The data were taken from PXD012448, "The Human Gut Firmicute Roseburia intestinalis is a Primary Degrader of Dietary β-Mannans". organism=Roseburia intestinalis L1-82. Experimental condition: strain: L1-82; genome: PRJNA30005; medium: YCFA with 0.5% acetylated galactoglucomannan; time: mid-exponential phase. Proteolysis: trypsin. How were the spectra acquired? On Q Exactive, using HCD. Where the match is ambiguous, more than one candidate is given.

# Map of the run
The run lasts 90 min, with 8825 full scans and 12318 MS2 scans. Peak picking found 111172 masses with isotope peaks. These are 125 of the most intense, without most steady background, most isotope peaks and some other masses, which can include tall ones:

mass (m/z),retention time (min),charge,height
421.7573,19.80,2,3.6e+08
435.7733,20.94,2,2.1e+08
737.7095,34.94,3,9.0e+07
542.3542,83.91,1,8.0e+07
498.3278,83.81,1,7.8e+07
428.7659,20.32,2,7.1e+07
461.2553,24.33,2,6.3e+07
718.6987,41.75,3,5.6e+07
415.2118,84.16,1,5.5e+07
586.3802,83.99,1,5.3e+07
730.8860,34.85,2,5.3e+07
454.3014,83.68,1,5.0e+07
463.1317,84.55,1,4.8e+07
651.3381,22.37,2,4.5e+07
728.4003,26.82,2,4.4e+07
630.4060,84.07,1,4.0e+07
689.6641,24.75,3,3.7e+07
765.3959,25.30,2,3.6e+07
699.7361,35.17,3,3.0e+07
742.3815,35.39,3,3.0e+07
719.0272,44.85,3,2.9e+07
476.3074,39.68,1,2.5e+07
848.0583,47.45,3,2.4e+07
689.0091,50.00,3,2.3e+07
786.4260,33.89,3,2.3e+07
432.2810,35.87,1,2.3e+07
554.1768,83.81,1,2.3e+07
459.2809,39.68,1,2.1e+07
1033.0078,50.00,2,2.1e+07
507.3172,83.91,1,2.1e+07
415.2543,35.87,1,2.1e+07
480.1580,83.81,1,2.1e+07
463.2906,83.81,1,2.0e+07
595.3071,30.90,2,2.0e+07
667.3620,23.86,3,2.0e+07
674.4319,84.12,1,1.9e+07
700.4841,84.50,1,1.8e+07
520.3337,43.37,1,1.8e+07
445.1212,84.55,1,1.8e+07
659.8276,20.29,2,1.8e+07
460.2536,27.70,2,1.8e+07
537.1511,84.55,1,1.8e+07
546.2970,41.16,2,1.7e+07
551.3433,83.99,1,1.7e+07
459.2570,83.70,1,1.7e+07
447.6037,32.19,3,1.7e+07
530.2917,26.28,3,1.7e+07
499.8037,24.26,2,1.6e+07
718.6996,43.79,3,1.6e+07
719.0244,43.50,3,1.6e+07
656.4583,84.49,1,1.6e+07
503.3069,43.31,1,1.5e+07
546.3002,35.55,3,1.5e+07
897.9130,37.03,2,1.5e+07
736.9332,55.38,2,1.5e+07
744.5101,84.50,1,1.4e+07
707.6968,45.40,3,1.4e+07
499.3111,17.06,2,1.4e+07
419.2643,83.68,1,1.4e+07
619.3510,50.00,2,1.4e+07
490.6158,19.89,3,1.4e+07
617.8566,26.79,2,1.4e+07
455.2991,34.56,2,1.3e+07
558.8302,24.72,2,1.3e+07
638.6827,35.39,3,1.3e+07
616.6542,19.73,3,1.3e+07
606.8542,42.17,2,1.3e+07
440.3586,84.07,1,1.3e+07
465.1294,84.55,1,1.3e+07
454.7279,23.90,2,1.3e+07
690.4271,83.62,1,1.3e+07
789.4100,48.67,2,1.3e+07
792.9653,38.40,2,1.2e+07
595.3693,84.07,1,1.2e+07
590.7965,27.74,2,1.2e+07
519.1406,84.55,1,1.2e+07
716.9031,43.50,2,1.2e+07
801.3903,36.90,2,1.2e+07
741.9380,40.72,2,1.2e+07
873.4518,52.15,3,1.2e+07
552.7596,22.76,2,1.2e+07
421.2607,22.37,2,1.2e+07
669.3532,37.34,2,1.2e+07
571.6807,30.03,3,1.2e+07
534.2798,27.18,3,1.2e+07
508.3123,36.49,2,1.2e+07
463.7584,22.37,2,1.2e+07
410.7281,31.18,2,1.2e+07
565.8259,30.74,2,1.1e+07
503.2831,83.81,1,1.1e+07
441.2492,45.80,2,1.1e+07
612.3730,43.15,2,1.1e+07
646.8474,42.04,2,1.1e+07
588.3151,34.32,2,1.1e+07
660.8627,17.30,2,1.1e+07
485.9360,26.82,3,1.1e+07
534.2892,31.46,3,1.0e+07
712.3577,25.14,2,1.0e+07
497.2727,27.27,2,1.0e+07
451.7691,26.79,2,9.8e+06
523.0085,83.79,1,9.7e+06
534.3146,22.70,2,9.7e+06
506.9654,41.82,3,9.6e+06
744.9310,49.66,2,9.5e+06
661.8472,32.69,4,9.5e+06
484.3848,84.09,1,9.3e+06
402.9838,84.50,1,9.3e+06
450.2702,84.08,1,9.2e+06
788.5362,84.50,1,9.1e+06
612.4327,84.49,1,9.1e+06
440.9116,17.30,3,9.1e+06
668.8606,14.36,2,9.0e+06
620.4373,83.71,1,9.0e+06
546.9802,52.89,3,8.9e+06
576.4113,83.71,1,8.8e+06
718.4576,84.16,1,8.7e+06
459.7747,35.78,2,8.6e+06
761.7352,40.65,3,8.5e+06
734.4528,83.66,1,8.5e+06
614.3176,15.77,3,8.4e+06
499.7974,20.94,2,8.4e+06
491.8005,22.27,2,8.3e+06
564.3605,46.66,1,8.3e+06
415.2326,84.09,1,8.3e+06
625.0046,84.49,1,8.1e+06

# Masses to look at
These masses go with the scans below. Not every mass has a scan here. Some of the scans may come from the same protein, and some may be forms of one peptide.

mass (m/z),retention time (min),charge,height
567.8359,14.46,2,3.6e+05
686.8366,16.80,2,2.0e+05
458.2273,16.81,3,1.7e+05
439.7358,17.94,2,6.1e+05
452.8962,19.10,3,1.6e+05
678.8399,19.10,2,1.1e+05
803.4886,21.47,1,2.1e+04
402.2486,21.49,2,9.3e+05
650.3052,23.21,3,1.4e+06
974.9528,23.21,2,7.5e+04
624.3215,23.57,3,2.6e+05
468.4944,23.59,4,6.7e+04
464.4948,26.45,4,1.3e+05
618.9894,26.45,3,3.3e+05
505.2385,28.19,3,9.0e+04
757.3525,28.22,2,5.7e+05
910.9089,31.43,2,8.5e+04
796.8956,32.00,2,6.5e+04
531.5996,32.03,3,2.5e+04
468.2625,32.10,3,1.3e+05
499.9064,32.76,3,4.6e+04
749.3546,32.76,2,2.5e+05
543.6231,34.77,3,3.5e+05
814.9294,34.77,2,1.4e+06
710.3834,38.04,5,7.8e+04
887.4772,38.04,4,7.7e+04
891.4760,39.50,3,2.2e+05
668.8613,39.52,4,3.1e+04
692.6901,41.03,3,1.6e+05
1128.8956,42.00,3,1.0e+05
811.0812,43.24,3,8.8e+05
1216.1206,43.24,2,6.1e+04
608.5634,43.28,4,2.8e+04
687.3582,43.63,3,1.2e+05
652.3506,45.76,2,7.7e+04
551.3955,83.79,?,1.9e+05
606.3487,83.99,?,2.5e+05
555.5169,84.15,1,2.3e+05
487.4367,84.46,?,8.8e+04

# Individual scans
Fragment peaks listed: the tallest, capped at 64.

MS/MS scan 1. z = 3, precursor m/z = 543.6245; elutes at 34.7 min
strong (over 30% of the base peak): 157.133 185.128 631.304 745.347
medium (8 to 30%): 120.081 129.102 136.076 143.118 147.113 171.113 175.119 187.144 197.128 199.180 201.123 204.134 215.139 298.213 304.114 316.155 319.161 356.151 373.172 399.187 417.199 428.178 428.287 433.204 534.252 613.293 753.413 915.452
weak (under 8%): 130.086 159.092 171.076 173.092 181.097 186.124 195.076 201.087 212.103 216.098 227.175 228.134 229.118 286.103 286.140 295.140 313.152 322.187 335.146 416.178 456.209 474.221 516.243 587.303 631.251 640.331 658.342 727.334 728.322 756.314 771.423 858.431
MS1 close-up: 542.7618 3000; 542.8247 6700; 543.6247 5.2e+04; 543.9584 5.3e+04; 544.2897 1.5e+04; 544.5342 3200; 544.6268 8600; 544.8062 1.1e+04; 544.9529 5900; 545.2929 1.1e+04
Likeliest peptide: AILTSDLGINPTNDGK
ID confidence: 0.99
Other candidates: none
From: Ribosome-recycling factor (frr, C7GFX6)
Fragment matches: 147.11 [y1], 204.13 [y2], 319.16 [y3], 433.20 [y4], 534.25 [y5], 631.30 [y6], 316.16 [y6²⁺], 745.35 [y7], 858.43 [y8], 915.45 [y9], 185.13 [b2], 298.21 [b3], 771.42 [b8], 129.10 [y1-H2O], 130.09 [y1-NH3], 186.12 [y2-H2O], 416.18 [y4-NH3], 516.24 [y5-H2O], 613.29 [y6-H2O], 727.33 [y7-H2O], 728.32 [y7-NH3], 753.41 [b8-H2O], 157.13 [a2], 143.12 [int. LG-CO], 171.11 [int. LG], 187.14 [int. LT-CO], 197.13 [int. LT-H2O], 199.18 [int. IL-CO], 201.12 [int. DL-CO], 212.10 [int. NP], 215.14 [int. LT], 216.10 [int. TN], 227.18 [int. IL], 228.13 [int. IN], 229.12 [int. DL], 286.10 [int. TSD-H2O], 286.14 [int. DLG], 295.14 [int. NPT-H2O], 304.11 [int. TSD], 313.15 [int. NPT], 373.17 [int. SDLG], 417.20 [int. LTSD], 428.18 [int. PTND]

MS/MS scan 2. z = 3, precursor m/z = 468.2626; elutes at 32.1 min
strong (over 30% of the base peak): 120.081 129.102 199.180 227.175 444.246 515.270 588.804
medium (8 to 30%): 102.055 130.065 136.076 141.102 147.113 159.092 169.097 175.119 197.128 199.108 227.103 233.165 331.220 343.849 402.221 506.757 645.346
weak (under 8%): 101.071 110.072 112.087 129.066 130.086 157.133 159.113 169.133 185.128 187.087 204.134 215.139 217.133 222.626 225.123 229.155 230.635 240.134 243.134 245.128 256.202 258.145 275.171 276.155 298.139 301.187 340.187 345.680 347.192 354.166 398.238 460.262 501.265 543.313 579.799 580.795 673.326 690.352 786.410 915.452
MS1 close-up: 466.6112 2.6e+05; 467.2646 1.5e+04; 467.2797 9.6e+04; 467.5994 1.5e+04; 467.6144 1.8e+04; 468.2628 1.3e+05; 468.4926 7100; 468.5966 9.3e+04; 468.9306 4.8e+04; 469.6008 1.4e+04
Likeliest peptide: LLFPELTEERR
ID confidence: 0.99
Other candidates: none
From: Ribosome-recycling factor (frr, C7GFX6)
Fragment matches: 175.12 [y1], 331.22 [y2], 460.26 [y3], 230.64 [y3²⁺], 690.35 [y5], 345.68 [y5²⁺], 402.22 [y6²⁺], 515.27 [y8²⁺], 343.85 [y8³⁺], 588.80 [y9²⁺], 645.35 [y10²⁺], 227.18 [b2], 673.33 [y5-NH3], 786.41 [y6-NH3], 915.45 [y7-NH3], 506.76 [y8-NH3²⁺], 579.80 [y9-H2O²⁺], 199.18 [a2], 197.13 [int. LT-H2O], 199.11 [int. PE-CO], 215.14 [int. LT], 217.13 [int. FP-CO], 225.12 [int. EL-H2O], 227.10 [int. PE], 243.13 [int. EL], 245.13 [int. FP], 340.19 [int. PEL], 102.06 [Imm-E], 112.09 [Imm-R-NH3], 120.08 [Imm-F]

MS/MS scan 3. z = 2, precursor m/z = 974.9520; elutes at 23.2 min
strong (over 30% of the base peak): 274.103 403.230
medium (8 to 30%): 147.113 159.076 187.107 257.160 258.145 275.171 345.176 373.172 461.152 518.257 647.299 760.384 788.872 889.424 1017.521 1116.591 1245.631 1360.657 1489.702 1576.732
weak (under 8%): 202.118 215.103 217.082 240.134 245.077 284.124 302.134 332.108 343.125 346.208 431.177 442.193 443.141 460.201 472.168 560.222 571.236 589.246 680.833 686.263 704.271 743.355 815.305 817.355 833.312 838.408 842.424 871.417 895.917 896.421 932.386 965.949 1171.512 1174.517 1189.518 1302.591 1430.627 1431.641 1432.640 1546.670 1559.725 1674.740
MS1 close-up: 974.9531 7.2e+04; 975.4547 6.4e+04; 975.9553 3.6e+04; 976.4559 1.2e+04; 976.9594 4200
Likeliest peptide: SADVSEDEVKELEDGAQK
ID confidence: 0.99
Other candidates: none
From: Ribosome-recycling factor (frr, C7GFX6)
Fragment matches: 147.11 [y1], 275.17 [y2], 346.21 [y3], 403.23 [y4], 518.26 [y5], 647.30 [y6], 760.38 [y7], 889.42 [y8], 1017.52 [y9], 1116.59 [y10], 1245.63 [y11], 1360.66 [y12], 680.83 [y12²⁺], 1489.70 [y13], 1576.73 [y14], 788.87 [y14²⁺], 838.41 [y15²⁺], 895.92 [y16²⁺], 159.08 [b2], 274.10 [b3], 373.17 [b4], 460.20 [b5], 589.25 [b6], 704.27 [b7], 833.31 [b8], 932.39 [b9], 1189.52 [b11], 1431.64 [b13], 1546.67 [b14], 1674.74 [b16], 257.16 [y2-H2O], 258.15 [y2-NH3], 743.36 [y7-NH3], 871.42 [y8-H2O], 442.19 [b5-H2O], 571.24 [b6-H2O], 686.26 [b7-H2O], 815.31 [b8-H2O], 1171.51 [b11-H2O], 345.18 [a4], 965.95 [parent-H2O²⁺], 187.11 [int. VS], 215.10 [int. DV], 217.08 [int. SE], 245.08 [int. ED], 284.12 [int. DVS-H2O], 302.13 [int. DVS], 332.11 [int. SED], 431.18 [int. DVSE], 461.15 [int. SEDE], 896.42 [y16²⁺ isotope], 1432.64 [b13 isotope]

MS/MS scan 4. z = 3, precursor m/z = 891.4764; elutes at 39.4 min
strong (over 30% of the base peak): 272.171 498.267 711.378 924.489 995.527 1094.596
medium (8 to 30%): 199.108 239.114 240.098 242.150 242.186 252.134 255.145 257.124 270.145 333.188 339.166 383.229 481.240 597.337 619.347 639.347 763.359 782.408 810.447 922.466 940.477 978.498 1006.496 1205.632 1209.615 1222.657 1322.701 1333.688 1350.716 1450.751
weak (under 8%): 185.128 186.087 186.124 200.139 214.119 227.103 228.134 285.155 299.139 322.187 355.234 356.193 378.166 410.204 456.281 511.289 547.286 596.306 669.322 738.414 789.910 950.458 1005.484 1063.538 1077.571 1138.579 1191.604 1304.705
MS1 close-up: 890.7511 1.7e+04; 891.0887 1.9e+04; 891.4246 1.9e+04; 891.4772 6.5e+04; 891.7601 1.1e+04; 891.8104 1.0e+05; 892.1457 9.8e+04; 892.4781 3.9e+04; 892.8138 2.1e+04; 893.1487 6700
Likeliest peptide: LKVDYYGTPTAIQQVANVNVPEPR
ID confidence: 0.99
Other candidates: none
From: Ribosome-recycling factor (frr, C7GFX6)
Fragment matches: 272.17 [y2], 498.27 [y4], 597.34 [y5], 711.38 [y6], 356.19 [y6²⁺], 810.45 [y7], 924.49 [y8], 995.53 [y9], 1094.60 [y10], 1222.66 [y11], 1350.72 [y12], 242.19 [b2], 456.28 [b4], 619.35 [b5], 782.41 [b6], 940.48 [b8], 1138.58 [b10], 1209.62 [b11], 1322.70 [b12], 1450.75 [b13], 789.91 [b14²⁺], 255.15 [y2-NH3], 481.24 [y4-NH3], 978.50 [y9-NH3], 1077.57 [y10-NH3], 1205.63 [y11-NH3], 1333.69 [y12-NH3], 922.47 [b8-H2O], 1191.60 [b11-H2O], 596.31 [b11-H2O²⁺], 185.13 [int. AI], 186.09 [int. AN], 186.12 [int. NV-CO], 199.11 [int. TP], 200.14 [int. QV-CO], 214.12 [int. NV], 227.10 [int. PE], 228.13 [int. QV], 242.15 [int. IQ], 252.13 [int. PTA-H2O], 257.12 [int. QQ], 270.15 [int. PTA], 285.16 [int. VAN], 378.17 [int. VDY], 383.23 [int. PTAI], 511.29 [int. PTAIQ], 639.35 [int. PTAIQQ]
Likely also present: KSTNTAFAELADGEETIETDVDTGR/3 at m/z 890.75, with 333.19 [y3], 547.29 [y5], 763.36 [y7], 950.46 [b9], 1005.48 [y9], 1063.54 [b10]

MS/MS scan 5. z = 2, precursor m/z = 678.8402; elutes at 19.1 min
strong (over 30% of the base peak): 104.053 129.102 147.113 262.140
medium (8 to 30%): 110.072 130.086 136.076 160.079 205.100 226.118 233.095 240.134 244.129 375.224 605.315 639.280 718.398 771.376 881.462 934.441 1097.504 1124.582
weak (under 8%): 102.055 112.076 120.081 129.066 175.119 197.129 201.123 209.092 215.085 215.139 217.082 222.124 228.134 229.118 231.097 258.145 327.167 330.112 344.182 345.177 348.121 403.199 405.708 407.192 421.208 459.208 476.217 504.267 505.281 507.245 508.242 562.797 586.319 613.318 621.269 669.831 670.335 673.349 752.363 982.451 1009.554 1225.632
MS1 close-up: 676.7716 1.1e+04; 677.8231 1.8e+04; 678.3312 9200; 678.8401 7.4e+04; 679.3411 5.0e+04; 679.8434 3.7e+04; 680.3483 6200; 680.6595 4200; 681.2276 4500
Likeliest peptide: MTDKYITEIDK
ID confidence: 0.99
Other candidates: none
From: Ribosome-recycling factor (frr, C7GFX6)
Fragment matches: 147.11 [y1], 262.14 [y2], 375.22 [y3], 504.27 [y4], 605.32 [y5], 718.40 [y6], 881.46 [y7], 1009.55 [y8], 505.28 [y8²⁺], 1124.58 [y9], 562.80 [y9²⁺], 1225.63 [y10], 613.32 [y10²⁺], 233.10 [b2], 348.12 [b3], 476.22 [b4], 639.28 [b5], 752.36 [b6], 982.45 [b8], 129.10 [y1-H2O], 130.09 [y1-NH3], 244.13 [y2-H2O], 215.09 [b2-H2O], 330.11 [b3-H2O], 621.27 [b5-H2O], 205.10 [a2], 669.83 [parent-H2O²⁺], 197.13 [int. IT-H2O], 201.12 [int. ID-CO], 215.14 [int. IT], 217.08 [int. TD], 229.12 [int. ID], 231.10 [int. TE], 327.17 [int. TDK-H2O], 344.18 [int. ITE], 345.18 [int. TDK], 407.19 [int. DKY], 459.21 [int. TEID], 507.25 [int. YITE], 508.24 [int. TDKY], 102.06 [Imm-E], 104.05 [Imm-M], 136.08 [Imm-Y], 670.34 [parent-H2O²⁺ isotope]

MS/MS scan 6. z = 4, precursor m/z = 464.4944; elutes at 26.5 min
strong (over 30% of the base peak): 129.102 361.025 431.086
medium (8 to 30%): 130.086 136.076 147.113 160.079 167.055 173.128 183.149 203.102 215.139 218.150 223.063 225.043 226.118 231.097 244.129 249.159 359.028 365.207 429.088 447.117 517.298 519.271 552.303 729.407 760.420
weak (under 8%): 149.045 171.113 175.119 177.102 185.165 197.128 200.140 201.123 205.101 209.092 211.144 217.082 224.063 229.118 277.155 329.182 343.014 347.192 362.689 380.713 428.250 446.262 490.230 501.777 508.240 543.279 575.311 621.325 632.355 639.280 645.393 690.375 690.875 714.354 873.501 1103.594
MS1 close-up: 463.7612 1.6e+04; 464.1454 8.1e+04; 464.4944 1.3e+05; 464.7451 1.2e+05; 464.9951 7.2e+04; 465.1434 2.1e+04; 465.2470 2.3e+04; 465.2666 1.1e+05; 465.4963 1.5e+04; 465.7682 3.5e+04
Compared with scan 5, the neutral mass is about 498.28 Da heavier. Recurring here: that scan's b5 and y1. Shifted by that mass: scan 5's y2 to 760.42 (y7 here), y3 to 873.50 (y8 here), y5 to 1103.59 (y10 here).
Likeliest peptide: MTDKYITEIDKAVEAK
ID confidence: 0.99
Other candidates: none
From: Ribosome-recycling factor (frr, C7GFX6)
Fragment matches: 147.11 [y1], 218.15 [y2], 347.19 [y3], 446.26 [y4], 517.30 [y5], 645.39 [y6], 760.42 [y7], 380.71 [y7²⁺], 873.50 [y8], 501.78 [y9²⁺], 1103.59 [y10], 552.30 [y10²⁺], 690.38 [y12²⁺], 575.31 [y15³⁺], 639.28 [b5], 129.10 [y1-H2O], 130.09 [y1-NH3], 200.14 [y2-H2O], 201.12 [y2-NH3], 329.18 [y3-H2O], 428.25 [y4-H2O], 205.10 [a2], 508.24 [int. TDKY], 136.08 [Imm-Y], 690.88 [y12²⁺ isotope]

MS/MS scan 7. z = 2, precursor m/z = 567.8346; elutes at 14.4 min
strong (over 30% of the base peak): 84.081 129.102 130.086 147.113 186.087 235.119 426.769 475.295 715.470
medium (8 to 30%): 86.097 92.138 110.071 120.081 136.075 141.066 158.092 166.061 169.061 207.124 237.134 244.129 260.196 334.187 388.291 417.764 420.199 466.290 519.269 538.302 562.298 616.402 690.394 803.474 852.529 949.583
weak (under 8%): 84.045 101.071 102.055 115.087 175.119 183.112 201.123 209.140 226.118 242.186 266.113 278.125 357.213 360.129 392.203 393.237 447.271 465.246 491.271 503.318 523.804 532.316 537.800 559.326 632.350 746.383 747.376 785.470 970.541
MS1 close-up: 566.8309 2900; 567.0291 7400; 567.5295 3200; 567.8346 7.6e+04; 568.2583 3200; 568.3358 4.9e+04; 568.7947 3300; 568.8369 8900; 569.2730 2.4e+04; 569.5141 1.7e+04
Likeliest peptide: ANPHVLDKLK
ID confidence: 0.99
Other candidates: none
From: Ribosome-recycling factor (frr, C7GFX6)
Fragment matches: 147.11 [y1], 260.20 [y2], 388.29 [y3], 503.32 [y4], 616.40 [y5], 715.47 [y6], 852.53 [y7], 426.77 [y7²⁺], 949.58 [y8], 475.30 [y8²⁺], 532.32 [y9²⁺], 186.09 [b2], 420.20 [b4], 519.27 [b5], 632.35 [b6], 747.38 [b7], 129.10 [y1-H2O], 130.09 [y1-NH3], 242.19 [y2-H2O], 417.76 [y7-H2O²⁺], 466.29 [y8-H2O²⁺], 523.80 [y9-NH3²⁺], 169.06 [b2-NH3], 266.11 [b3-NH3], 970.54 [b9-H2O], 158.09 [a2], 392.20 [a4], 491.27 [a5], 559.33 [parent-NH3²⁺], 207.12 [int. PH-CO], 209.14 [int. HV-CO], 235.12 [int. PH], 237.13 [int. HV], 244.13 [int. DK], 334.19 [int. PHV], 357.21 [int. LDK], 447.27 [int. PHVL], 465.25 [int. HVLD], 562.30 [int. PHVLD], 690.39 [int. PHVLDK], 84.08 [Imm-K-NH3], 86.10 [Imm-L/I], 110.07 [Imm-H]

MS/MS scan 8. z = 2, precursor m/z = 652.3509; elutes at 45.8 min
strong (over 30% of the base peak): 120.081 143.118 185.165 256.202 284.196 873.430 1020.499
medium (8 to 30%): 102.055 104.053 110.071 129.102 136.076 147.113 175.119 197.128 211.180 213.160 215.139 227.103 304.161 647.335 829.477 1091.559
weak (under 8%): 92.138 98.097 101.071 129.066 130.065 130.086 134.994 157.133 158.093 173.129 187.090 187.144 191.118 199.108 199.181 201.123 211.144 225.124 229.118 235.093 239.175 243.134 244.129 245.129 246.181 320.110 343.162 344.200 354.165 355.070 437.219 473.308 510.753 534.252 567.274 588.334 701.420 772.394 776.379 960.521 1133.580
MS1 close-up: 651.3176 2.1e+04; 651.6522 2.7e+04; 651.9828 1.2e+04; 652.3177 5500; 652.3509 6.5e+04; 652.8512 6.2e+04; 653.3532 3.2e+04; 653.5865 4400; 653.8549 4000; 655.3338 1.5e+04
Likeliest peptide: (+57.02)-LLFPELTEER
ID confidence: 0.75
Other candidates: none
From: Ribosome-recycling factor (frr, C7GFX6), if the peptide is right
Fragment matches: 175.12 [y1], 304.16 [y2], 534.25 [y4], 647.34 [y5], 776.38 [y6], 873.43 [y7], 437.22 [y7²⁺], 1020.50 [y8], 510.75 [y8²⁺], 1133.58 [y9], 284.20 [b2], 158.09 [y1-NH3], 143.12 [a1], 256.20 [a2], 187.14 [int. LT-CO], 197.13 [int. LT-H2O], 199.11 [int. PE-CO], 215.14 [int. LT], 225.12 [int. EL-H2O], 227.10 [int. PE], 243.13 [int. EL], 245.13 [int. FP], 102.06 [Imm-E], 120.08 [Imm-F]

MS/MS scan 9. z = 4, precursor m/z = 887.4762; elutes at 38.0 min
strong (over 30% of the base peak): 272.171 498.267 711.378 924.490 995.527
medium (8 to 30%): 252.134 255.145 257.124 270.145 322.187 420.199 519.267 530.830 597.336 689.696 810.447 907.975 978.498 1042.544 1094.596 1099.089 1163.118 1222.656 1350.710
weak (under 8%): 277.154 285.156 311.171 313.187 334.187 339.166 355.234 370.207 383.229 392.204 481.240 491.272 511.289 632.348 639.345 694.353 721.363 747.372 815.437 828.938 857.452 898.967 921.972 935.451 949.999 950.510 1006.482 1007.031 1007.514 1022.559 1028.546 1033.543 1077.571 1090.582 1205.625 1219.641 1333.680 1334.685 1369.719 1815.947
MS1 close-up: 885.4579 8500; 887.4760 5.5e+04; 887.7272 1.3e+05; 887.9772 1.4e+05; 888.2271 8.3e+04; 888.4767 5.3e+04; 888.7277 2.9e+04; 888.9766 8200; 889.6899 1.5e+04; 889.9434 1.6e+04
Relative to scan 4, this peptide measures about 874.47 Da heavier. Recurring here: that scan's y5, y6, y7, y8, y9, y10, y11 and y12.
Likeliest peptide: ANPHVLDKLKVDYYGTPTAIQQVANVNVPEPR
ID confidence: 0.99
Other candidates: none
From: Ribosome-recycling factor (frr, C7GFX6)
Fragment matches: 272.17 [y2], 498.27 [y4], 597.34 [y5], 711.38 [y6], 810.45 [y7], 924.49 [y8], 995.53 [y9], 1094.60 [y10], 1222.66 [y11], 1350.71 [y12], 420.20 [b4], 519.27 [b5], 632.35 [b6], 747.37 [b7], 828.94 [b14²⁺], 857.45 [b15²⁺], 907.98 [b16²⁺], 1007.03 [b18²⁺], 1042.54 [b19²⁺], 1099.09 [b20²⁺], 1163.12 [b21²⁺], 481.24 [y4-NH3], 694.35 [y6-NH3], 978.50 [y9-NH3], 1077.57 [y10-NH3], 1205.63 [y11-NH3], 1333.68 [y12-NH3], 898.97 [b16-H2O²⁺], 1033.54 [b19-H2O²⁺], 1090.58 [b20-NH3²⁺], 255.15 [a3], 392.20 [a4], 491.27 [a5], 252.13 [int. PTA-H2O], 257.12 [int. QQ], 270.15 [int. PTA], 285.16 [int. VAN], 311.17 [int. NVP], 313.19 [int. AIQ], 334.19 [int. PHV], 370.21 [int. IQQ], 383.23 [int. PTAI], 511.29 [int. PTAIQ], 639.35 [int. PTAIQQ], 1334.69 [y12-NH3 isotope]

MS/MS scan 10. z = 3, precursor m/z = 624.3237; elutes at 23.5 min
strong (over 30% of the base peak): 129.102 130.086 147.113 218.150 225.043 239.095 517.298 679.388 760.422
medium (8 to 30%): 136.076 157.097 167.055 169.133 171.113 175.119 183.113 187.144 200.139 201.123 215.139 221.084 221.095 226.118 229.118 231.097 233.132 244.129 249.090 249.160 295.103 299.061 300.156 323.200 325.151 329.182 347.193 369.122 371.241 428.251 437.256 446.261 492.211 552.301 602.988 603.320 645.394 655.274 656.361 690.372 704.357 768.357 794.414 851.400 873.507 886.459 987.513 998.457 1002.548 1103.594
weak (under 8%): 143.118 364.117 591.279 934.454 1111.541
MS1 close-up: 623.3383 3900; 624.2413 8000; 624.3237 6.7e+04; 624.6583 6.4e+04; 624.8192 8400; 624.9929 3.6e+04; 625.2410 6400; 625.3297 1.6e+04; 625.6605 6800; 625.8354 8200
Relative to scan 6, the neutral mass is about 16.00 Da heavier. Shared peaks include that scan's y4, y5, y6, y7, y8, y10, y10²⁺ and y12²⁺. Moved by the same mass: scan 6's b5 to 655.27.
Likeliest peptide: M(+15.99)TDKYITEIDKAVEAK
ID confidence: 0.99
Other candidates: none
From: Ribosome-recycling factor (frr, C7GFX6)
Fragment matches: 147.11 [y1], 218.15 [y2], 347.19 [y3], 446.26 [y4], 517.30 [y5], 645.39 [y6], 323.20 [y6²⁺], 760.42 [y7], 873.51 [y8], 437.26 [y8²⁺], 1002.55 [y9], 1103.59 [y10], 552.30 [y10²⁺], 690.37 [y12²⁺], 249.09 [b2], 364.12 [b3], 492.21 [b4], 655.27 [b5], 768.36 [b6], 998.46 [b8], 1111.54 [b9], 129.10 [y1-H2O], 130.09 [y1-NH3], 200.14 [y2-H2O], 201.12 [y2-NH3], 329.18 [y3-H2O], 428.25 [y4-H2O], 591.28 [b5-CH4SO], 704.36 [b6-CH4SO], 851.40 [b7-H2O], 934.45 [b8-CH4SO], 221.10 [a2], 602.99 [parent-CH4SO³⁺], 143.12 [int. AV-CO], 171.11 [int. AV], 187.14 [int. IT-CO], 215.14 [int. IT], 229.12 [int. ID], 231.10 [int. TE], 244.13 [int. DK], 300.16 [int. AVE], 136.08 [Imm-Y], 603.32 [parent-CH4SO³⁺ isotope]

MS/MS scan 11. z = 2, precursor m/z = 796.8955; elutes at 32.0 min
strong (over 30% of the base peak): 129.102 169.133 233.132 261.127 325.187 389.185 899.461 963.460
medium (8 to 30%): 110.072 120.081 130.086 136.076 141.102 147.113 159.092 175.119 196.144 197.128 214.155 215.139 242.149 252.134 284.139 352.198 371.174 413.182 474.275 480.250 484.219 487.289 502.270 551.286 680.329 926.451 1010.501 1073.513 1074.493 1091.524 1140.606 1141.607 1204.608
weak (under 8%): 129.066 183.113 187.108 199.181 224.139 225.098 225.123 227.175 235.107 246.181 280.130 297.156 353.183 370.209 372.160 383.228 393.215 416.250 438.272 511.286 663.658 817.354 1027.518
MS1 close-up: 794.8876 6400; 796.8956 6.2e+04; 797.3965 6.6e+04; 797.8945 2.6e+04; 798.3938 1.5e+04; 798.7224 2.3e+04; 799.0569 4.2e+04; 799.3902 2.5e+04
Likeliest peptide: M(+15.99)IQIQPWEASM(+15.99)VK
ID confidence: 0.99
Other candidates: none
From: Ribosome-recycling factor (frr, C7GFX6)
Fragment matches: 147.11 [y1], 246.18 [y2], 393.22 [y3], 480.25 [y4], 551.29 [y5], 680.33 [y6], 963.46 [y8], 1091.52 [y9], 1204.61 [y10], 261.13 [b2], 389.19 [b3], 502.27 [b4], 129.10 [y1-H2O], 130.09 [y1-NH3], 416.25 [y4-CH4SO], 487.29 [y5-CH4SO], 899.46 [y8-CH4SO], 1027.52 [y9-CH4SO], 1073.51 [y9-H2O], 1074.49 [y9-NH3], 1140.61 [y10-CH4SO], 197.13 [b2-CH4SO], 325.19 [b3-CH4SO], 371.17 [b3-H2O], 372.16 [b3-NH3], 438.27 [b4-CH4SO], 233.13 [a2], 474.28 [a4], 214.16 [int. IQ-CO], 242.15 [int. IQ], 284.14 [int. PW], 370.21 [int. QIQ], 413.18 [int. PWE], 484.22 [int. PWEA], 159.09 [Imm-W], 1141.61 [y10-CH4SO isotope]

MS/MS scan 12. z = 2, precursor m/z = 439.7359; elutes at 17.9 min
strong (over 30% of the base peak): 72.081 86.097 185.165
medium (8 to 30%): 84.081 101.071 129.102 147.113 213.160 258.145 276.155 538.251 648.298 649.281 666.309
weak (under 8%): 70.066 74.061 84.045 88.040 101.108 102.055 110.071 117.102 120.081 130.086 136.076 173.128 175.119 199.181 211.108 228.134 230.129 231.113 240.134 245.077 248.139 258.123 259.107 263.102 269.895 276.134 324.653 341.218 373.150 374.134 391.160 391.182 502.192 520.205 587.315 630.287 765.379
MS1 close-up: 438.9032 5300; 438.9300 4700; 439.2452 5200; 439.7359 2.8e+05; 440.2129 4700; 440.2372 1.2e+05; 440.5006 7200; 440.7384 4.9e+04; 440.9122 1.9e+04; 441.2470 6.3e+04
Likeliest peptide: LVQFDEK
ID confidence: 0.99
Other candidates: none
From: Ribosome-recycling factor (frr, C7GFX6)
Fragment matches: 147.11 [y1], 276.16 [y2], 391.18 [y3], 538.25 [y4], 666.31 [y5], 765.38 [y6], 213.16 [b2], 341.22 [b3], 129.10 [y1-H2O], 130.09 [y1-NH3], 258.15 [y2-H2O], 648.30 [y5-H2O], 649.28 [y5-NH3], 324.65 [y5-H2O²⁺], 185.17 [a2], 228.13 [int. VQ], 245.08 [int. DE], 248.14 [int. QF-CO], 263.10 [int. FD], 276.13 [int. QF], 391.16 [int. QFD], 520.21 [int. QFDE], 72.08 [Imm-V], 84.05 [Imm-E-H2O], 84.08 [Imm-K-NH3], 86.10 [Imm-L/I], 88.04 [Imm-D], 101.07 [Imm-Q], 101.11 [Imm-K], 102.06 [Imm-E], 120.08 [Imm-F]

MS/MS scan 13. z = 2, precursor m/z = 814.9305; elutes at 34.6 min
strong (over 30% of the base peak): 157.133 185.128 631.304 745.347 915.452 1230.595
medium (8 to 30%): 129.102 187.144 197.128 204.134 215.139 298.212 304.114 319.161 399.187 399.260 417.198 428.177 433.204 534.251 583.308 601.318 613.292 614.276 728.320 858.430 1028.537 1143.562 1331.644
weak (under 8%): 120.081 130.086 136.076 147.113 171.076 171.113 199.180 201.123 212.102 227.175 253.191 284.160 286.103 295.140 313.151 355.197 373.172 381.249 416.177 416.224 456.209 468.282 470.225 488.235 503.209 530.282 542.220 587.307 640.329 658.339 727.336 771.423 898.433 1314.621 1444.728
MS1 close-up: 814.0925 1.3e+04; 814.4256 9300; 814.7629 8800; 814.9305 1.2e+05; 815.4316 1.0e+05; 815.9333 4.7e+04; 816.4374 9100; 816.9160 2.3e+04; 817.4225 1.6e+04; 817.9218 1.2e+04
The same neutral mass as scan 1, at another charge and at about the same time. Recurring here: that scan's y2, y3, y4, y5, y6, y7, y8 and y9.
Likeliest peptide: AILTSDLGINPTNDGK
ID confidence: 0.99
Other candidates: none
From: Ribosome-recycling factor (frr, C7GFX6)
Fragment matches: 147.11 [y1], 204.13 [y2], 319.16 [y3], 433.20 [y4], 534.25 [y5], 631.30 [y6], 745.35 [y7], 858.43 [y8], 915.45 [y9], 1028.54 [y10], 1143.56 [y11], 1230.60 [y12], 1331.64 [y13], 1444.73 [y14], 185.13 [b2], 298.21 [b3], 399.26 [b4], 601.32 [b6], 771.42 [b8], 129.10 [y1-H2O], 130.09 [y1-NH3], 416.18 [y4-NH3], 613.29 [y6-H2O], 614.28 [y6-NH3], 727.34 [y7-H2O], 728.32 [y7-NH3], 898.43 [y9-NH3], 1314.62 [y13-NH3], 381.25 [b4-H2O], 468.28 [b5-H2O], 583.31 [b6-H2O], 157.13 [a2], 171.11 [int. LG], 187.14 [int. LT-CO], 197.13 [int. LT-H2O], 199.18 [int. IL-CO], 212.10 [int. NP], 215.14 [int. LT], 227.18 [int. IL], 286.10 [int. TSD-H2O], 295.14 [int. NPT-H2O], 304.11 [int. TSD], 313.15 [int. NPT], 373.17 [int. SDLG], 417.20 [int. LTSD], 428.18 [int. PTND]

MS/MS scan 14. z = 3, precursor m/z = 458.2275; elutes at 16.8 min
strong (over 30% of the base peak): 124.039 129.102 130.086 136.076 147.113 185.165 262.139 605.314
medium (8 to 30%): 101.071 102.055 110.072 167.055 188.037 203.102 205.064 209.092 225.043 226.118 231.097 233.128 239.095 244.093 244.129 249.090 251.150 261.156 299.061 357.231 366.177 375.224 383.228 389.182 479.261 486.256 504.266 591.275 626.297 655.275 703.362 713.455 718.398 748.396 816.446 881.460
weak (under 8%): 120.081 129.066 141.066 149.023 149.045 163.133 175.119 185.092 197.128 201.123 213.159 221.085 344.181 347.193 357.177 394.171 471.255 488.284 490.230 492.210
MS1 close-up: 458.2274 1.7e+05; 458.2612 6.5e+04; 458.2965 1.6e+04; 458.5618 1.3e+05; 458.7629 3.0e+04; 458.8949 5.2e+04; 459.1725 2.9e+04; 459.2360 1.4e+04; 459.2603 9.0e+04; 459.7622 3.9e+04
Against scan 5, the neutral mass is about 15.99 Da heavier. Shared peaks include that scan's y1, y2, y3, y4, y5, y6 and y7. Shifted by that mass: that scan's b2 to 249.09, b4 to 492.21, b5 to 655.28.
Likeliest peptide: M(+15.99)TDKYITEIDK
ID confidence: 0.99
Other candidates: none
From: Ribosome-recycling factor (frr, C7GFX6)
Fragment matches: 147.11 [y1], 262.14 [y2], 375.22 [y3], 504.27 [y4], 605.31 [y5], 718.40 [y6], 881.46 [y7], 249.09 [b2], 492.21 [b4], 655.28 [b5], 129.10 [y1-H2O], 130.09 [y1-NH3], 244.13 [y2-H2O], 486.26 [y4-H2O], 185.09 [b2-CH4SO], 591.28 [b5-CH4SO], 344.18 [int. ITE], 102.06 [Imm-E], 136.08 [Imm-Y]

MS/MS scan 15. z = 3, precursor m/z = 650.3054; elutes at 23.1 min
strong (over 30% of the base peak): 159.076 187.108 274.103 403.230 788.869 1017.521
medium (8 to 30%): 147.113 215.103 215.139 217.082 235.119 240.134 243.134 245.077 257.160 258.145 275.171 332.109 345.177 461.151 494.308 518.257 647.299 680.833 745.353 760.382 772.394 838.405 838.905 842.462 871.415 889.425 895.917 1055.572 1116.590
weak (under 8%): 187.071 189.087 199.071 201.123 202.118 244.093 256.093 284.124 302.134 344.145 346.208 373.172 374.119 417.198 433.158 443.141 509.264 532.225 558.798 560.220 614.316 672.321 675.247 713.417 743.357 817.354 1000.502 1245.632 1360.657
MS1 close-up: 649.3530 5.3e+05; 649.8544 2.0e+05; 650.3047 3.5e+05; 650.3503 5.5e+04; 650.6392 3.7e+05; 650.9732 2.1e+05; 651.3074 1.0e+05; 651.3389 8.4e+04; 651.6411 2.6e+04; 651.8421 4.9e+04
The same neutral mass as scan 3, in a different charge state and at about the same time. Recurring here: that scan's y9, y10, y11, y12, y12²⁺, y14²⁺, y15²⁺ and y16²⁺.
Likeliest peptide: SADVSEDEVKELEDGAQK
ID confidence: 0.99
Other candidates: none
From: Ribosome-recycling factor (frr, C7GFX6)
Fragment matches: 147.11 [y1], 275.17 [y2], 346.21 [y3], 403.23 [y4], 202.12 [y4²⁺], 518.26 [y5], 647.30 [y6], 760.38 [y7], 889.43 [y8], 1017.52 [y9], 509.26 [y9²⁺], 1116.59 [y10], 558.80 [y10²⁺], 1245.63 [y11], 1360.66 [y12], 680.83 [y12²⁺], 745.35 [y13²⁺], 788.87 [y14²⁺], 838.41 [y15²⁺], 895.92 [y16²⁺], 159.08 [b2], 274.10 [b3], 373.17 [b4], 257.16 [y2-H2O], 258.15 [y2-NH3], 743.36 [y7-NH3], 871.42 [y8-H2O], 1000.50 [y9-NH3], 614.32 [y11-H2O²⁺], 672.32 [y12-NH3²⁺], 256.09 [b3-H2O], 345.18 [a4], 187.07 [int. AD], 187.11 [int. VS], 189.09 [int. SE-CO], 199.07 [int. SE-H2O], 215.10 [int. DV], 215.14 [int. EL-CO], 217.08 [int. SE], 243.13 [int. EL], 244.09 [int. DGA], 245.08 [int. ED], 284.12 [int. DVS-H2O], 302.13 [int. DVS], 332.11 [int. SED], 344.15 [int. DEV], 374.12 [int. EDE], 461.15 [int. SEDE], 838.91 [y15²⁺ isotope]

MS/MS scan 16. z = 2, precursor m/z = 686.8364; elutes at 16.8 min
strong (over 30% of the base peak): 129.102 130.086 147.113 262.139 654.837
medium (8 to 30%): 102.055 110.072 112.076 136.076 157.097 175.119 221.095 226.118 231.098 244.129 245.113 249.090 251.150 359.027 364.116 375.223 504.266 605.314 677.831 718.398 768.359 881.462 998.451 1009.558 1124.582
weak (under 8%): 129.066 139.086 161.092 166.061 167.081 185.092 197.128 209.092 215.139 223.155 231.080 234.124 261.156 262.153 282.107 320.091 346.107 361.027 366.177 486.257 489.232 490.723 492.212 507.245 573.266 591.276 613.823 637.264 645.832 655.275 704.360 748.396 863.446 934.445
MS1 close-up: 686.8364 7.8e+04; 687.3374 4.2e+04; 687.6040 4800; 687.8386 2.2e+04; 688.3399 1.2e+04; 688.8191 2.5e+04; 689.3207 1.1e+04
The same neutral mass as scan 14, in a different charge state and at about the same time. Shared peaks include that scan's b5, y1, y2, y3, y4, y5, y6 and y7.
Likeliest peptide: M(+15.99)TDKYITEIDK
ID confidence: 0.99
Other candidates: none
From: Ribosome-recycling factor (frr, C7GFX6)
Fragment matches: 147.11 [y1], 262.14 [y2], 375.22 [y3], 504.27 [y4], 605.31 [y5], 718.40 [y6], 881.46 [y7], 1009.56 [y8], 1124.58 [y9], 249.09 [b2], 364.12 [b3], 492.21 [b4], 655.28 [b5], 768.36 [b6], 998.45 [b8], 129.10 [y1-H2O], 130.09 [y1-NH3], 244.13 [y2-H2O], 245.11 [y2-NH3], 486.26 [y4-H2O], 863.45 [y7-H2O], 185.09 [b2-CH4SO], 231.08 [b2-H2O], 346.11 [b3-H2O], 591.28 [b5-CH4SO], 637.26 [b5-H2O], 704.36 [b6-CH4SO], 934.45 [b8-CH4SO], 490.72 [b8-H2O²⁺], 221.10 [a2], 654.84 [parent-CH4SO²⁺], 677.83 [parent-H2O²⁺], 197.13 [int. IT-H2O], 215.14 [int. IT], 231.10 [int. TE], 507.25 [int. YITE], 102.06 [Imm-E], 136.08 [Imm-Y]

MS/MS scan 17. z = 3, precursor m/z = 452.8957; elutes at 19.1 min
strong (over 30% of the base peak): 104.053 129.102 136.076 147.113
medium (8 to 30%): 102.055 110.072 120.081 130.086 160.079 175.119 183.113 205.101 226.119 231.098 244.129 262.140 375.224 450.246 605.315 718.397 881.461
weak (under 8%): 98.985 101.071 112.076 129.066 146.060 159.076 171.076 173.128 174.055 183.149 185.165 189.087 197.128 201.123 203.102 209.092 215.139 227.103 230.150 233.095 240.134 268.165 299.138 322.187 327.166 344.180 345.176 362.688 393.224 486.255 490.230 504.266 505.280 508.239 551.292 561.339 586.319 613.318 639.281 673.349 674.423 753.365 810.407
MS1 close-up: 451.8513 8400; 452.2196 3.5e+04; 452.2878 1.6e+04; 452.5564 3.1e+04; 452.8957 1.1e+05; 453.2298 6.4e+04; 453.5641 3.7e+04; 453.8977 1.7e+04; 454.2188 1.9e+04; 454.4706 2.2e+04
Same neutral mass as scan 5, in a different charge state and at about the same time. Recurring here: that scan's y2, y3, y4, y5, y6, y7, y8²⁺ and y10²⁺.
Likeliest peptide: MTDKYITEIDK
ID confidence: 0.99
Other candidates: none
From: Ribosome-recycling factor (frr, C7GFX6)
Fragment matches: 147.11 [y1], 262.14 [y2], 375.22 [y3], 504.27 [y4], 605.32 [y5], 718.40 [y6], 881.46 [y7], 505.28 [y8²⁺], 613.32 [y10²⁺], 233.10 [b2], 639.28 [b5], 129.10 [y1-H2O], 130.09 [y1-NH3], 244.13 [y2-H2O], 486.26 [y4-H2O], 205.10 [a2], 197.13 [int. IT-H2O], 203.10 [int. TE-CO], 215.14 [int. IT], 231.10 [int. TE], 327.17 [int. TDK-H2O], 344.18 [int. ITE], 345.18 [int. TDK], 508.24 [int. TDKY], 102.06 [Imm-E], 104.05 [Imm-M], 136.08 [Imm-Y]

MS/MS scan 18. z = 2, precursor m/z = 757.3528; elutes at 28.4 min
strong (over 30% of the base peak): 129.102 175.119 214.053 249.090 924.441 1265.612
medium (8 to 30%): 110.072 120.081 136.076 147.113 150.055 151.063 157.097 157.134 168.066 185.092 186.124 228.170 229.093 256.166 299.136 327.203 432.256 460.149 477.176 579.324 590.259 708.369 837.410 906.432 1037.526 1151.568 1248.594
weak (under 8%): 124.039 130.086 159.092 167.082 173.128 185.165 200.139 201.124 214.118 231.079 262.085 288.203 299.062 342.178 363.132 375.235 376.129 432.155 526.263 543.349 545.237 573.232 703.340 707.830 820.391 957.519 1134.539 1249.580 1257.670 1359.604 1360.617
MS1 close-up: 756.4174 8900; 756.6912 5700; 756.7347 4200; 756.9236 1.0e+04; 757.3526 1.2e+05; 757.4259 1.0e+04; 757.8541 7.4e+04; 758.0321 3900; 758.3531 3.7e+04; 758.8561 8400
Likeliest peptide: TM(+15.99)NNLSEEFGSIR
ID confidence: 0.99
Other candidates: none
From: Ribosome-recycling factor (frr, C7GFX6)
Fragment matches: 175.12 [y1], 288.20 [y2], 375.24 [y3], 432.26 [y4], 579.32 [y5], 708.37 [y6], 837.41 [y7], 924.44 [y8], 1037.53 [y9], 1151.57 [y10], 1265.61 [y11], 249.09 [b2], 363.13 [b3], 477.18 [b4], 590.26 [b5], 820.39 [y7-NH3], 906.43 [y8-H2O], 1134.54 [y10-NH3], 1248.59 [y11-NH3], 185.09 [b2-CH4SO], 231.08 [b2-H2O], 299.14 [b3-CH4SO], 460.15 [b4-NH3], 526.26 [b5-CH4SO], 573.23 [b5-NH3], 173.13 [int. LS-CO], 201.12 [int. LS], 229.09 [int. NN], 262.09 [int. M(+15.99)N], 342.18 [int. NNL], 376.13 [int. M(+15.99)NN], 120.08 [Imm-F]

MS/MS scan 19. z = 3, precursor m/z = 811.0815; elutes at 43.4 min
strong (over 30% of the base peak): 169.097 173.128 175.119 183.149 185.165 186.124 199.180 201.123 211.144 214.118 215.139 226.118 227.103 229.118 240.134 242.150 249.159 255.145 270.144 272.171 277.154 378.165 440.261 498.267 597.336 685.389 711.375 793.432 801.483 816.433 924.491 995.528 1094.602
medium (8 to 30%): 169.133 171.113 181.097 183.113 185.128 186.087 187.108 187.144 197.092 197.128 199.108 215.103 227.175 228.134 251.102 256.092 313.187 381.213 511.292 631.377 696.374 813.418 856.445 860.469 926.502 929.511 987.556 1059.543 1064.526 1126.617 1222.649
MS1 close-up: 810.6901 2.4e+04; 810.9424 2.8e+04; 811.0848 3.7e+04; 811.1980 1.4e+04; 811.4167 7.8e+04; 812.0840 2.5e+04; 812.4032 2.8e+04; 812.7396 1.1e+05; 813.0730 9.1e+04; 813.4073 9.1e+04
Compared with scan 4, this peptide measures about 241.18 Da lighter. Shared peaks include scan 4's y2, y4, y5, y6, y8, y9, y10 and y11. Moved by the same mass: scan 4's b4 to 215.10 (b2 here), b5 to 378.17 (b3 here).
Likeliest peptide: VDYYGTPTAIQQVANVNVPEPR
ID confidence: 0.99
Other candidates: none
From: Ribosome-recycling factor (frr, C7GFX6)
Fragment matches: 175.12 [y1], 272.17 [y2], 498.27 [y4], 597.34 [y5], 711.38 [y6], 924.49 [y8], 995.53 [y9], 1094.60 [y10], 1222.65 [y11], 215.10 [b2], 378.17 [b3], 255.15 [y2-NH3], 197.09 [b2-H2O], 187.11 [a2], 270.14 [int. PTA], 313.19 [int. AIQ]

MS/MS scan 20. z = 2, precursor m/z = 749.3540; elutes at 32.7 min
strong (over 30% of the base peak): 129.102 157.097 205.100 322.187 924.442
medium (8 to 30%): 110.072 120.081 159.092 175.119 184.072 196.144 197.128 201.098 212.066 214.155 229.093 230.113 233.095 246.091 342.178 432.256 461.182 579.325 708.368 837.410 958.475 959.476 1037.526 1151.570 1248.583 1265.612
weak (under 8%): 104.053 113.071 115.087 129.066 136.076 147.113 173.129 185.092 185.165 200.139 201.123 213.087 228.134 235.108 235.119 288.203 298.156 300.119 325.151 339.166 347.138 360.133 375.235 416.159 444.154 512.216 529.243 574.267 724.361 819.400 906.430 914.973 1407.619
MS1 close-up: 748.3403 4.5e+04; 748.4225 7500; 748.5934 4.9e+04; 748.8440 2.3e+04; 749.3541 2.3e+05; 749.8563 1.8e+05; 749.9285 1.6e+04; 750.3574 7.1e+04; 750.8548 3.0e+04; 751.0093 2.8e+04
Relative to scan 18, the neutral mass is about 16.00 Da lighter. Shared peaks include that scan's y4, y5, y6, y7, y8, y9, y10 and y11. Moved by the same mass: scan 18's b2 to 233.10, b3 to 347.14, b4 to 461.18, b5 to 574.27.
Likeliest peptide: TMNNLSEEFGSIR
ID confidence: 0.99
Other candidates: none
From: Ribosome-recycling factor (frr, C7GFX6)
Fragment matches: 175.12 [y1], 288.20 [y2], 375.24 [y3], 432.26 [y4], 579.33 [y5], 708.37 [y6], 837.41 [y7], 924.44 [y8], 1037.53 [y9], 1151.57 [y10], 1265.61 [y11], 233.10 [b2], 347.14 [b3], 461.18 [b4], 574.27 [b5], 819.40 [y7-H2O], 906.43 [y8-H2O], 1248.58 [y11-NH3], 444.15 [b4-NH3], 205.10 [a2], 173.13 [int. LS-CO], 200.14 [int. NL-CO], 201.10 [int. NN-CO], 201.12 [int. LS], 228.13 [int. NL], 229.09 [int. NN], 246.09 [int. MN], 342.18 [int. NNL], 360.13 [int. MNN], 104.05 [Imm-M], 120.08 [Imm-F]

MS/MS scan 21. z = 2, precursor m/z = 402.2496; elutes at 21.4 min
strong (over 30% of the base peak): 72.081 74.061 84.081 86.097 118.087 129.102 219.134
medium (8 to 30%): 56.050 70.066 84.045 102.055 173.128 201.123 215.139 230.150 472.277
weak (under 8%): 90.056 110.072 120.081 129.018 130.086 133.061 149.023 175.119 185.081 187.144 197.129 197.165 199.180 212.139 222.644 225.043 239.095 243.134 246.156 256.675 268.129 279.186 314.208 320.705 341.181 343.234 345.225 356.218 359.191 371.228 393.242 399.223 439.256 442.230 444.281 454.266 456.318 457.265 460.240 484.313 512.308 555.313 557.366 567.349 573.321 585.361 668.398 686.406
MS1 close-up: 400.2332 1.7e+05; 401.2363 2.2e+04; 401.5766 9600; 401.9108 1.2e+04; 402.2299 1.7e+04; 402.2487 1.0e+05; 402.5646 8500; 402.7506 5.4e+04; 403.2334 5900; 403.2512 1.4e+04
Likeliest peptide: TKEILTV
ID confidence: 0.95
Other candidates: none
From: Ribosome-recycling factor (frr, C7GFX6)
Fragment matches: 118.09 [y1], 219.13 [y2], 230.15 [b2], 359.19 [b3], 472.28 [b4], 585.36 [b5], 686.41 [b6], 201.12 [y2-H2O], 314.21 [y3-H2O], 212.14 [b2-H2O], 341.18 [b3-H2O], 454.27 [b4-H2O], 567.35 [b5-H2O], 668.40 [b6-H2O], 74.06 [a1], 444.28 [a4], 557.37 [a5], 393.24 [parent-H2O²⁺], 187.14 [int. LT-CO], 197.13 [int. LT-H2O], 215.14 [int. LT], 243.13 [int. EI], 356.22 [int. EIL], 371.23 [int. KEI], 457.27 [int. EILT], 484.31 [int. KEIL], 72.08 [Imm-V], 84.05 [Imm-E-H2O], 84.08 [Imm-K-NH3], 86.10 [Imm-L/I], 102.06 [Imm-E]

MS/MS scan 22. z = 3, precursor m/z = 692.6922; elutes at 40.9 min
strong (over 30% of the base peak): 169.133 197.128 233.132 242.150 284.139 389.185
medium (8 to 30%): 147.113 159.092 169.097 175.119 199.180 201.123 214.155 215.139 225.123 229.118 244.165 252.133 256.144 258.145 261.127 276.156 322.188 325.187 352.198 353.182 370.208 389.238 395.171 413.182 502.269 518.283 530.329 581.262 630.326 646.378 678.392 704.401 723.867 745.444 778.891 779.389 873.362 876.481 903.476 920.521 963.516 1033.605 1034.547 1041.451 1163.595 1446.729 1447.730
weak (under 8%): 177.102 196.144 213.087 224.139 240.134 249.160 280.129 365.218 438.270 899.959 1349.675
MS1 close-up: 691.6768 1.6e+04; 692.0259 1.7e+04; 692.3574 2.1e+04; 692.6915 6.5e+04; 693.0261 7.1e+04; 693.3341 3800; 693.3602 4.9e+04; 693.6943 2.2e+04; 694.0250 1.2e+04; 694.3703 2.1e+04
Against scan 11, this peptide measures about 483.28 Da heavier. The peaks in common include that scan's b2, b3, b4 and y1. Moved by the same mass: that scan's y3 to 876.48 (y7 here), y4 to 963.52 (y8 here), y5 to 1034.55 (y9 here), y6 to 1163.60 (y10 here), y8 to 1446.73 (y12 here).
Likeliest peptide: M(+15.99)IQIQPWEASMVKEIEK
ID confidence: 0.99
Other candidates: none
From: Ribosome-recycling factor (frr, C7GFX6)
Fragment matches: 147.11 [y1], 276.16 [y2], 389.24 [y3], 518.28 [y4], 646.38 [y5], 745.44 [y6], 876.48 [y7], 963.52 [y8], 1034.55 [y9], 1163.60 [y10], 1349.68 [y11], 1446.73 [y12], 723.87 [y12²⁺], 261.13 [b2], 389.19 [b3], 502.27 [b4], 630.33 [b5], 258.15 [y2-H2O], 778.89 [y13-H2O²⁺], 779.39 [y13-NH3²⁺], 899.96 [y15-NH3²⁺], 197.13 [b2-CH4SO], 325.19 [b3-CH4SO], 438.27 [b4-CH4SO], 233.13 [a2], 214.16 [int. IQ-CO], 242.15 [int. IQ], 256.14 [int. PW-CO], 284.14 [int. PW], 370.21 [int. QIQ], 395.17 [int. PWE-H2O], 413.18 [int. PWE], 159.09 [Imm-W], 1447.73 [y12 isotope]

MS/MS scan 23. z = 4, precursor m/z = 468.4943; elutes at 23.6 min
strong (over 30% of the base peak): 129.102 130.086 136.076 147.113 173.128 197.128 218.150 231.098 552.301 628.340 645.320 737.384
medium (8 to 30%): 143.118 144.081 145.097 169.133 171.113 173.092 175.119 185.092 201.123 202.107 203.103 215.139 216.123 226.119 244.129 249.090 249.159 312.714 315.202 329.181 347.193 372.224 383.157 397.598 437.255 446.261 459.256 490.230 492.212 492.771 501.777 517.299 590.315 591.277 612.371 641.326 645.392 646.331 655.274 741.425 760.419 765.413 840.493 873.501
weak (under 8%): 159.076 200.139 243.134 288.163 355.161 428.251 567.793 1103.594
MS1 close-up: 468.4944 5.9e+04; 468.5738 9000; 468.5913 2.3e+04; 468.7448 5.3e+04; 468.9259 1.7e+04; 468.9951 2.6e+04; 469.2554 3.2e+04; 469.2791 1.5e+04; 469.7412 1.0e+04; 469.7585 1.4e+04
The same neutral mass as scan 10, at another charge and at about the same time. Shared peaks include scan 10's y4, y5, y6, y7, y8, y8²⁺, y10 and y10²⁺.
Likeliest peptide: M(+15.99)TDKYITEIDKAVEAK
ID confidence: 0.99
Other candidates: none
From: Ribosome-recycling factor (frr, C7GFX6)
Fragment matches: 147.11 [y1], 218.15 [y2], 347.19 [y3], 446.26 [y4], 517.30 [y5], 645.39 [y6], 760.42 [y7], 873.50 [y8], 437.26 [y8²⁺], 501.78 [y9²⁺], 1103.59 [y10], 552.30 [y10²⁺], 249.09 [b2], 492.21 [b4], 655.27 [b5], 129.10 [y1-H2O], 130.09 [y1-NH3], 200.14 [y2-H2O], 201.12 [y2-NH3], 329.18 [y3-H2O], 428.25 [y4-H2O], 492.77 [y9-H2O²⁺], 185.09 [b2-CH4SO], 591.28 [b5-CH4SO], 136.08 [Imm-Y]

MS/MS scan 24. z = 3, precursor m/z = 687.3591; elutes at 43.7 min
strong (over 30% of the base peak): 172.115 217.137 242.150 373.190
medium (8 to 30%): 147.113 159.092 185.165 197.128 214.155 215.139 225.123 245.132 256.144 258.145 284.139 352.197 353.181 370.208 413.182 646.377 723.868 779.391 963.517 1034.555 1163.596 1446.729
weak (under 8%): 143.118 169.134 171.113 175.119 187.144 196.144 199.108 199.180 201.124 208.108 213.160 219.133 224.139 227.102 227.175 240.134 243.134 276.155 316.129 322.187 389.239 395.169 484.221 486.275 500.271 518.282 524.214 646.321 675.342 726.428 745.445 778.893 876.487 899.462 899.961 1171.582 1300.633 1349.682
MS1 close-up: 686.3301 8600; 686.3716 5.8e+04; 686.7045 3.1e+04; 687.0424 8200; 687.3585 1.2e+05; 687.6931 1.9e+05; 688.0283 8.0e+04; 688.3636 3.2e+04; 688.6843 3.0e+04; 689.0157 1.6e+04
Relative to scan 22, this peptide measures about 16.00 Da lighter. Recurring here: that scan's y6, y7, y8, y9, y10, y11, y12 and y12²⁺. Shifted by that mass: scan 22's b2 to 245.13, b3 to 373.19, b4 to 486.28.
Likeliest peptide: MIQIQPWEASMVKEIEK
ID confidence: 0.99
Other candidates: none
From: Ribosome-recycling factor (frr, C7GFX6)
Fragment matches: 147.11 [y1], 276.16 [y2], 389.24 [y3], 518.28 [y4], 646.38 [y5], 745.45 [y6], 876.49 [y7], 963.52 [y8], 1034.56 [y9], 1163.60 [y10], 1349.68 [y11], 675.34 [y11²⁺], 1446.73 [y12], 723.87 [y12²⁺], 245.13 [b2], 373.19 [b3], 486.28 [b4], 258.15 [y2-H2O], 500.27 [y4-H2O], 778.89 [y13-H2O²⁺], 779.39 [y13-NH3²⁺], 899.46 [y15-H2O²⁺], 899.96 [y15-NH3²⁺], 217.14 [a2], 214.16 [int. IQ-CO], 215.14 [int. EI-CO], 225.12 [int. EI-H2O], 242.15 [int. IQ], 243.13 [int. EI], 256.14 [int. PW-CO], 284.14 [int. PW], 316.13 [int. WE], 370.21 [int. QIQ], 395.17 [int. PWE-H2O], 413.18 [int. PWE], 484.22 [int. PWEA], 159.09 [Imm-W]

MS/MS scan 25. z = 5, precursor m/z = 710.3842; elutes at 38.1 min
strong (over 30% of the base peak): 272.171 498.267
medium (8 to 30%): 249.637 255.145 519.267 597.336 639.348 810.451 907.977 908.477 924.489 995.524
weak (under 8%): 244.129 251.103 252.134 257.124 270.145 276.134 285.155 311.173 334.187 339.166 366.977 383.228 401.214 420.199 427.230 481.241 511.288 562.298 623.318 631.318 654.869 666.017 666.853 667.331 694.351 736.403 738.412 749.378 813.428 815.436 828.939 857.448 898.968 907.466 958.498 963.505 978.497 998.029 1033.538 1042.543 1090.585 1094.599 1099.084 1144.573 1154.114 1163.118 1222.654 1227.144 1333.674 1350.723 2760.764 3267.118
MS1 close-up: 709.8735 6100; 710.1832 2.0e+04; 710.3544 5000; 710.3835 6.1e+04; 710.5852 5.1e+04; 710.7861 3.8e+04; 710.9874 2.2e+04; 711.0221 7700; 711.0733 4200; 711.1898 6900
Likeliest peptide: ANPHVLDKLKVDYYGTPTAIQQVANVNVPEPR at M+1
ID confidence: 0.99
Other candidates: none
From: Ribosome-recycling factor (frr, C7GFX6)
Fragment matches: 272.17 [y2], 401.21 [y3], 498.27 [y4], 249.64 [y4²⁺], 597.34 [y5], 810.45 [y7], 924.49 [y8], 995.52 [y9], 1094.60 [y10], 1222.65 [y11], 1350.72 [y12], 420.20 [b4], 519.27 [b5], 828.94 [b14²⁺], 857.45 [b15²⁺], 907.98 [b16²⁺], 1042.54 [b19²⁺], 1099.08 [b20²⁺], 1163.12 [b21²⁺], 1227.14 [b22²⁺], 481.24 [y4-NH3], 694.35 [y6-NH3], 907.47 [y8-NH3], 978.50 [y9-NH3], 1333.67 [y12-NH3], 666.85 [y12-H2O²⁺], 898.97 [b16-H2O²⁺], 998.03 [b18-H2O²⁺], 1033.54 [b19-H2O²⁺], 1154.11 [b21-H2O²⁺], 255.15 [a3], 244.13 [int. DK], 252.13 [int. PTA-H2O], 257.12 [int. QQ], 270.15 [int. PTA], 285.16 [int. VAN], 311.17 [int. NVP], 334.19 [int. PHV], 383.23 [int. PTAI], 427.23 [int. QQVA], 511.29 [int. PTAIQ], 562.30 [int. PHVLD], 639.35 [int. PTAIQQ], 908.48 [b16²⁺ isotope]

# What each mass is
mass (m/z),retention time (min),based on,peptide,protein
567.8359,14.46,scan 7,ANPHVLDKLK,frr
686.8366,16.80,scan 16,M(+15.99)TDKYITEIDK,frr
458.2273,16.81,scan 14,M(+15.99)TDKYITEIDK,frr
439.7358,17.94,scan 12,LVQFDEK,frr
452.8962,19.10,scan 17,MTDKYITEIDK,frr
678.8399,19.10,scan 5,MTDKYITEIDK,frr
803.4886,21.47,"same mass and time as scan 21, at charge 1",TKEILTV,frr
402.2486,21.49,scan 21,TKEILTV,frr
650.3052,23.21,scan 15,SADVSEDEVKELEDGAQK,frr
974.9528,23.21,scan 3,SADVSEDEVKELEDGAQK,frr
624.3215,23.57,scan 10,M(+15.99)TDKYITEIDKAVEAK,frr
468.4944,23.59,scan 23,M(+15.99)TDKYITEIDKAVEAK,frr
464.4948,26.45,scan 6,MTDKYITEIDKAVEAK,frr
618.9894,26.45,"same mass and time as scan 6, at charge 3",MTDKYITEIDKAVEAK,frr
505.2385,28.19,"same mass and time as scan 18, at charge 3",TM(+15.99)NNLSEEFGSIR,frr
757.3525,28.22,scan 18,TM(+15.99)NNLSEEFGSIR,frr
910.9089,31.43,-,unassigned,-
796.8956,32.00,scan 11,M(+15.99)IQIQPWEASM(+15.99)VK,frr
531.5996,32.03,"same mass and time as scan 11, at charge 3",M(+15.99)IQIQPWEASM(+15.99)VK,frr
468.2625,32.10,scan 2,LLFPELTEERR,frr
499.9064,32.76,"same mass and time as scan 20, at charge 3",TMNNLSEEFGSIR,frr
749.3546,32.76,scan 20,TMNNLSEEFGSIR,frr
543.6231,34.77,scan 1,AILTSDLGINPTNDGK,frr
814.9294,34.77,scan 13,AILTSDLGINPTNDGK,frr
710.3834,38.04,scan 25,ANPHVLDKLKVDYYGTPTAIQQVANVNVPEPR at M+1,frr
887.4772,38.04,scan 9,ANPHVLDKLKVDYYGTPTAIQQVANVNVPEPR,frr
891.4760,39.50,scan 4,LKVDYYGTPTAIQQVANVNVPEPR,frr
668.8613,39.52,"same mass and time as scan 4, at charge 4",LKVDYYGTPTAIQQVANVNVPEPR,frr
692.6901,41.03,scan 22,M(+15.99)IQIQPWEASMVKEIEK,frr
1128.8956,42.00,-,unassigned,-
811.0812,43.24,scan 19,VDYYGTPTAIQQVANVNVPEPR,frr
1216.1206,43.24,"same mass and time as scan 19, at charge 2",VDYYGTPTAIQQVANVNVPEPR,frr
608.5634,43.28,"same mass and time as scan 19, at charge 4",VDYYGTPTAIQQVANVNVPEPR,frr
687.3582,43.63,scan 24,MIQIQPWEASMVKEIEK,frr
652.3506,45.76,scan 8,(+57.02)-LLFPELTEER (uncertain),"frr, if the peptide is right"
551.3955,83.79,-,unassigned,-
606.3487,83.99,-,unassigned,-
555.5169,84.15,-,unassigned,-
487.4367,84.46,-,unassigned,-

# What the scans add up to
- Scans 1, 2, 3, 4, 5, 6, 7, 9, 10, 11, 12, 13, 14, 15, 16, 17, 18, 19, 20, 21, 22, 23, 24 and 25: 14 peptides of Ribosome-recycling factor (frr, C7GFX6). These scans cover residues 5-11, 15-27, 31-95, 99-109 and 144-184 of its 184 residues. Scan 8 may belong here too.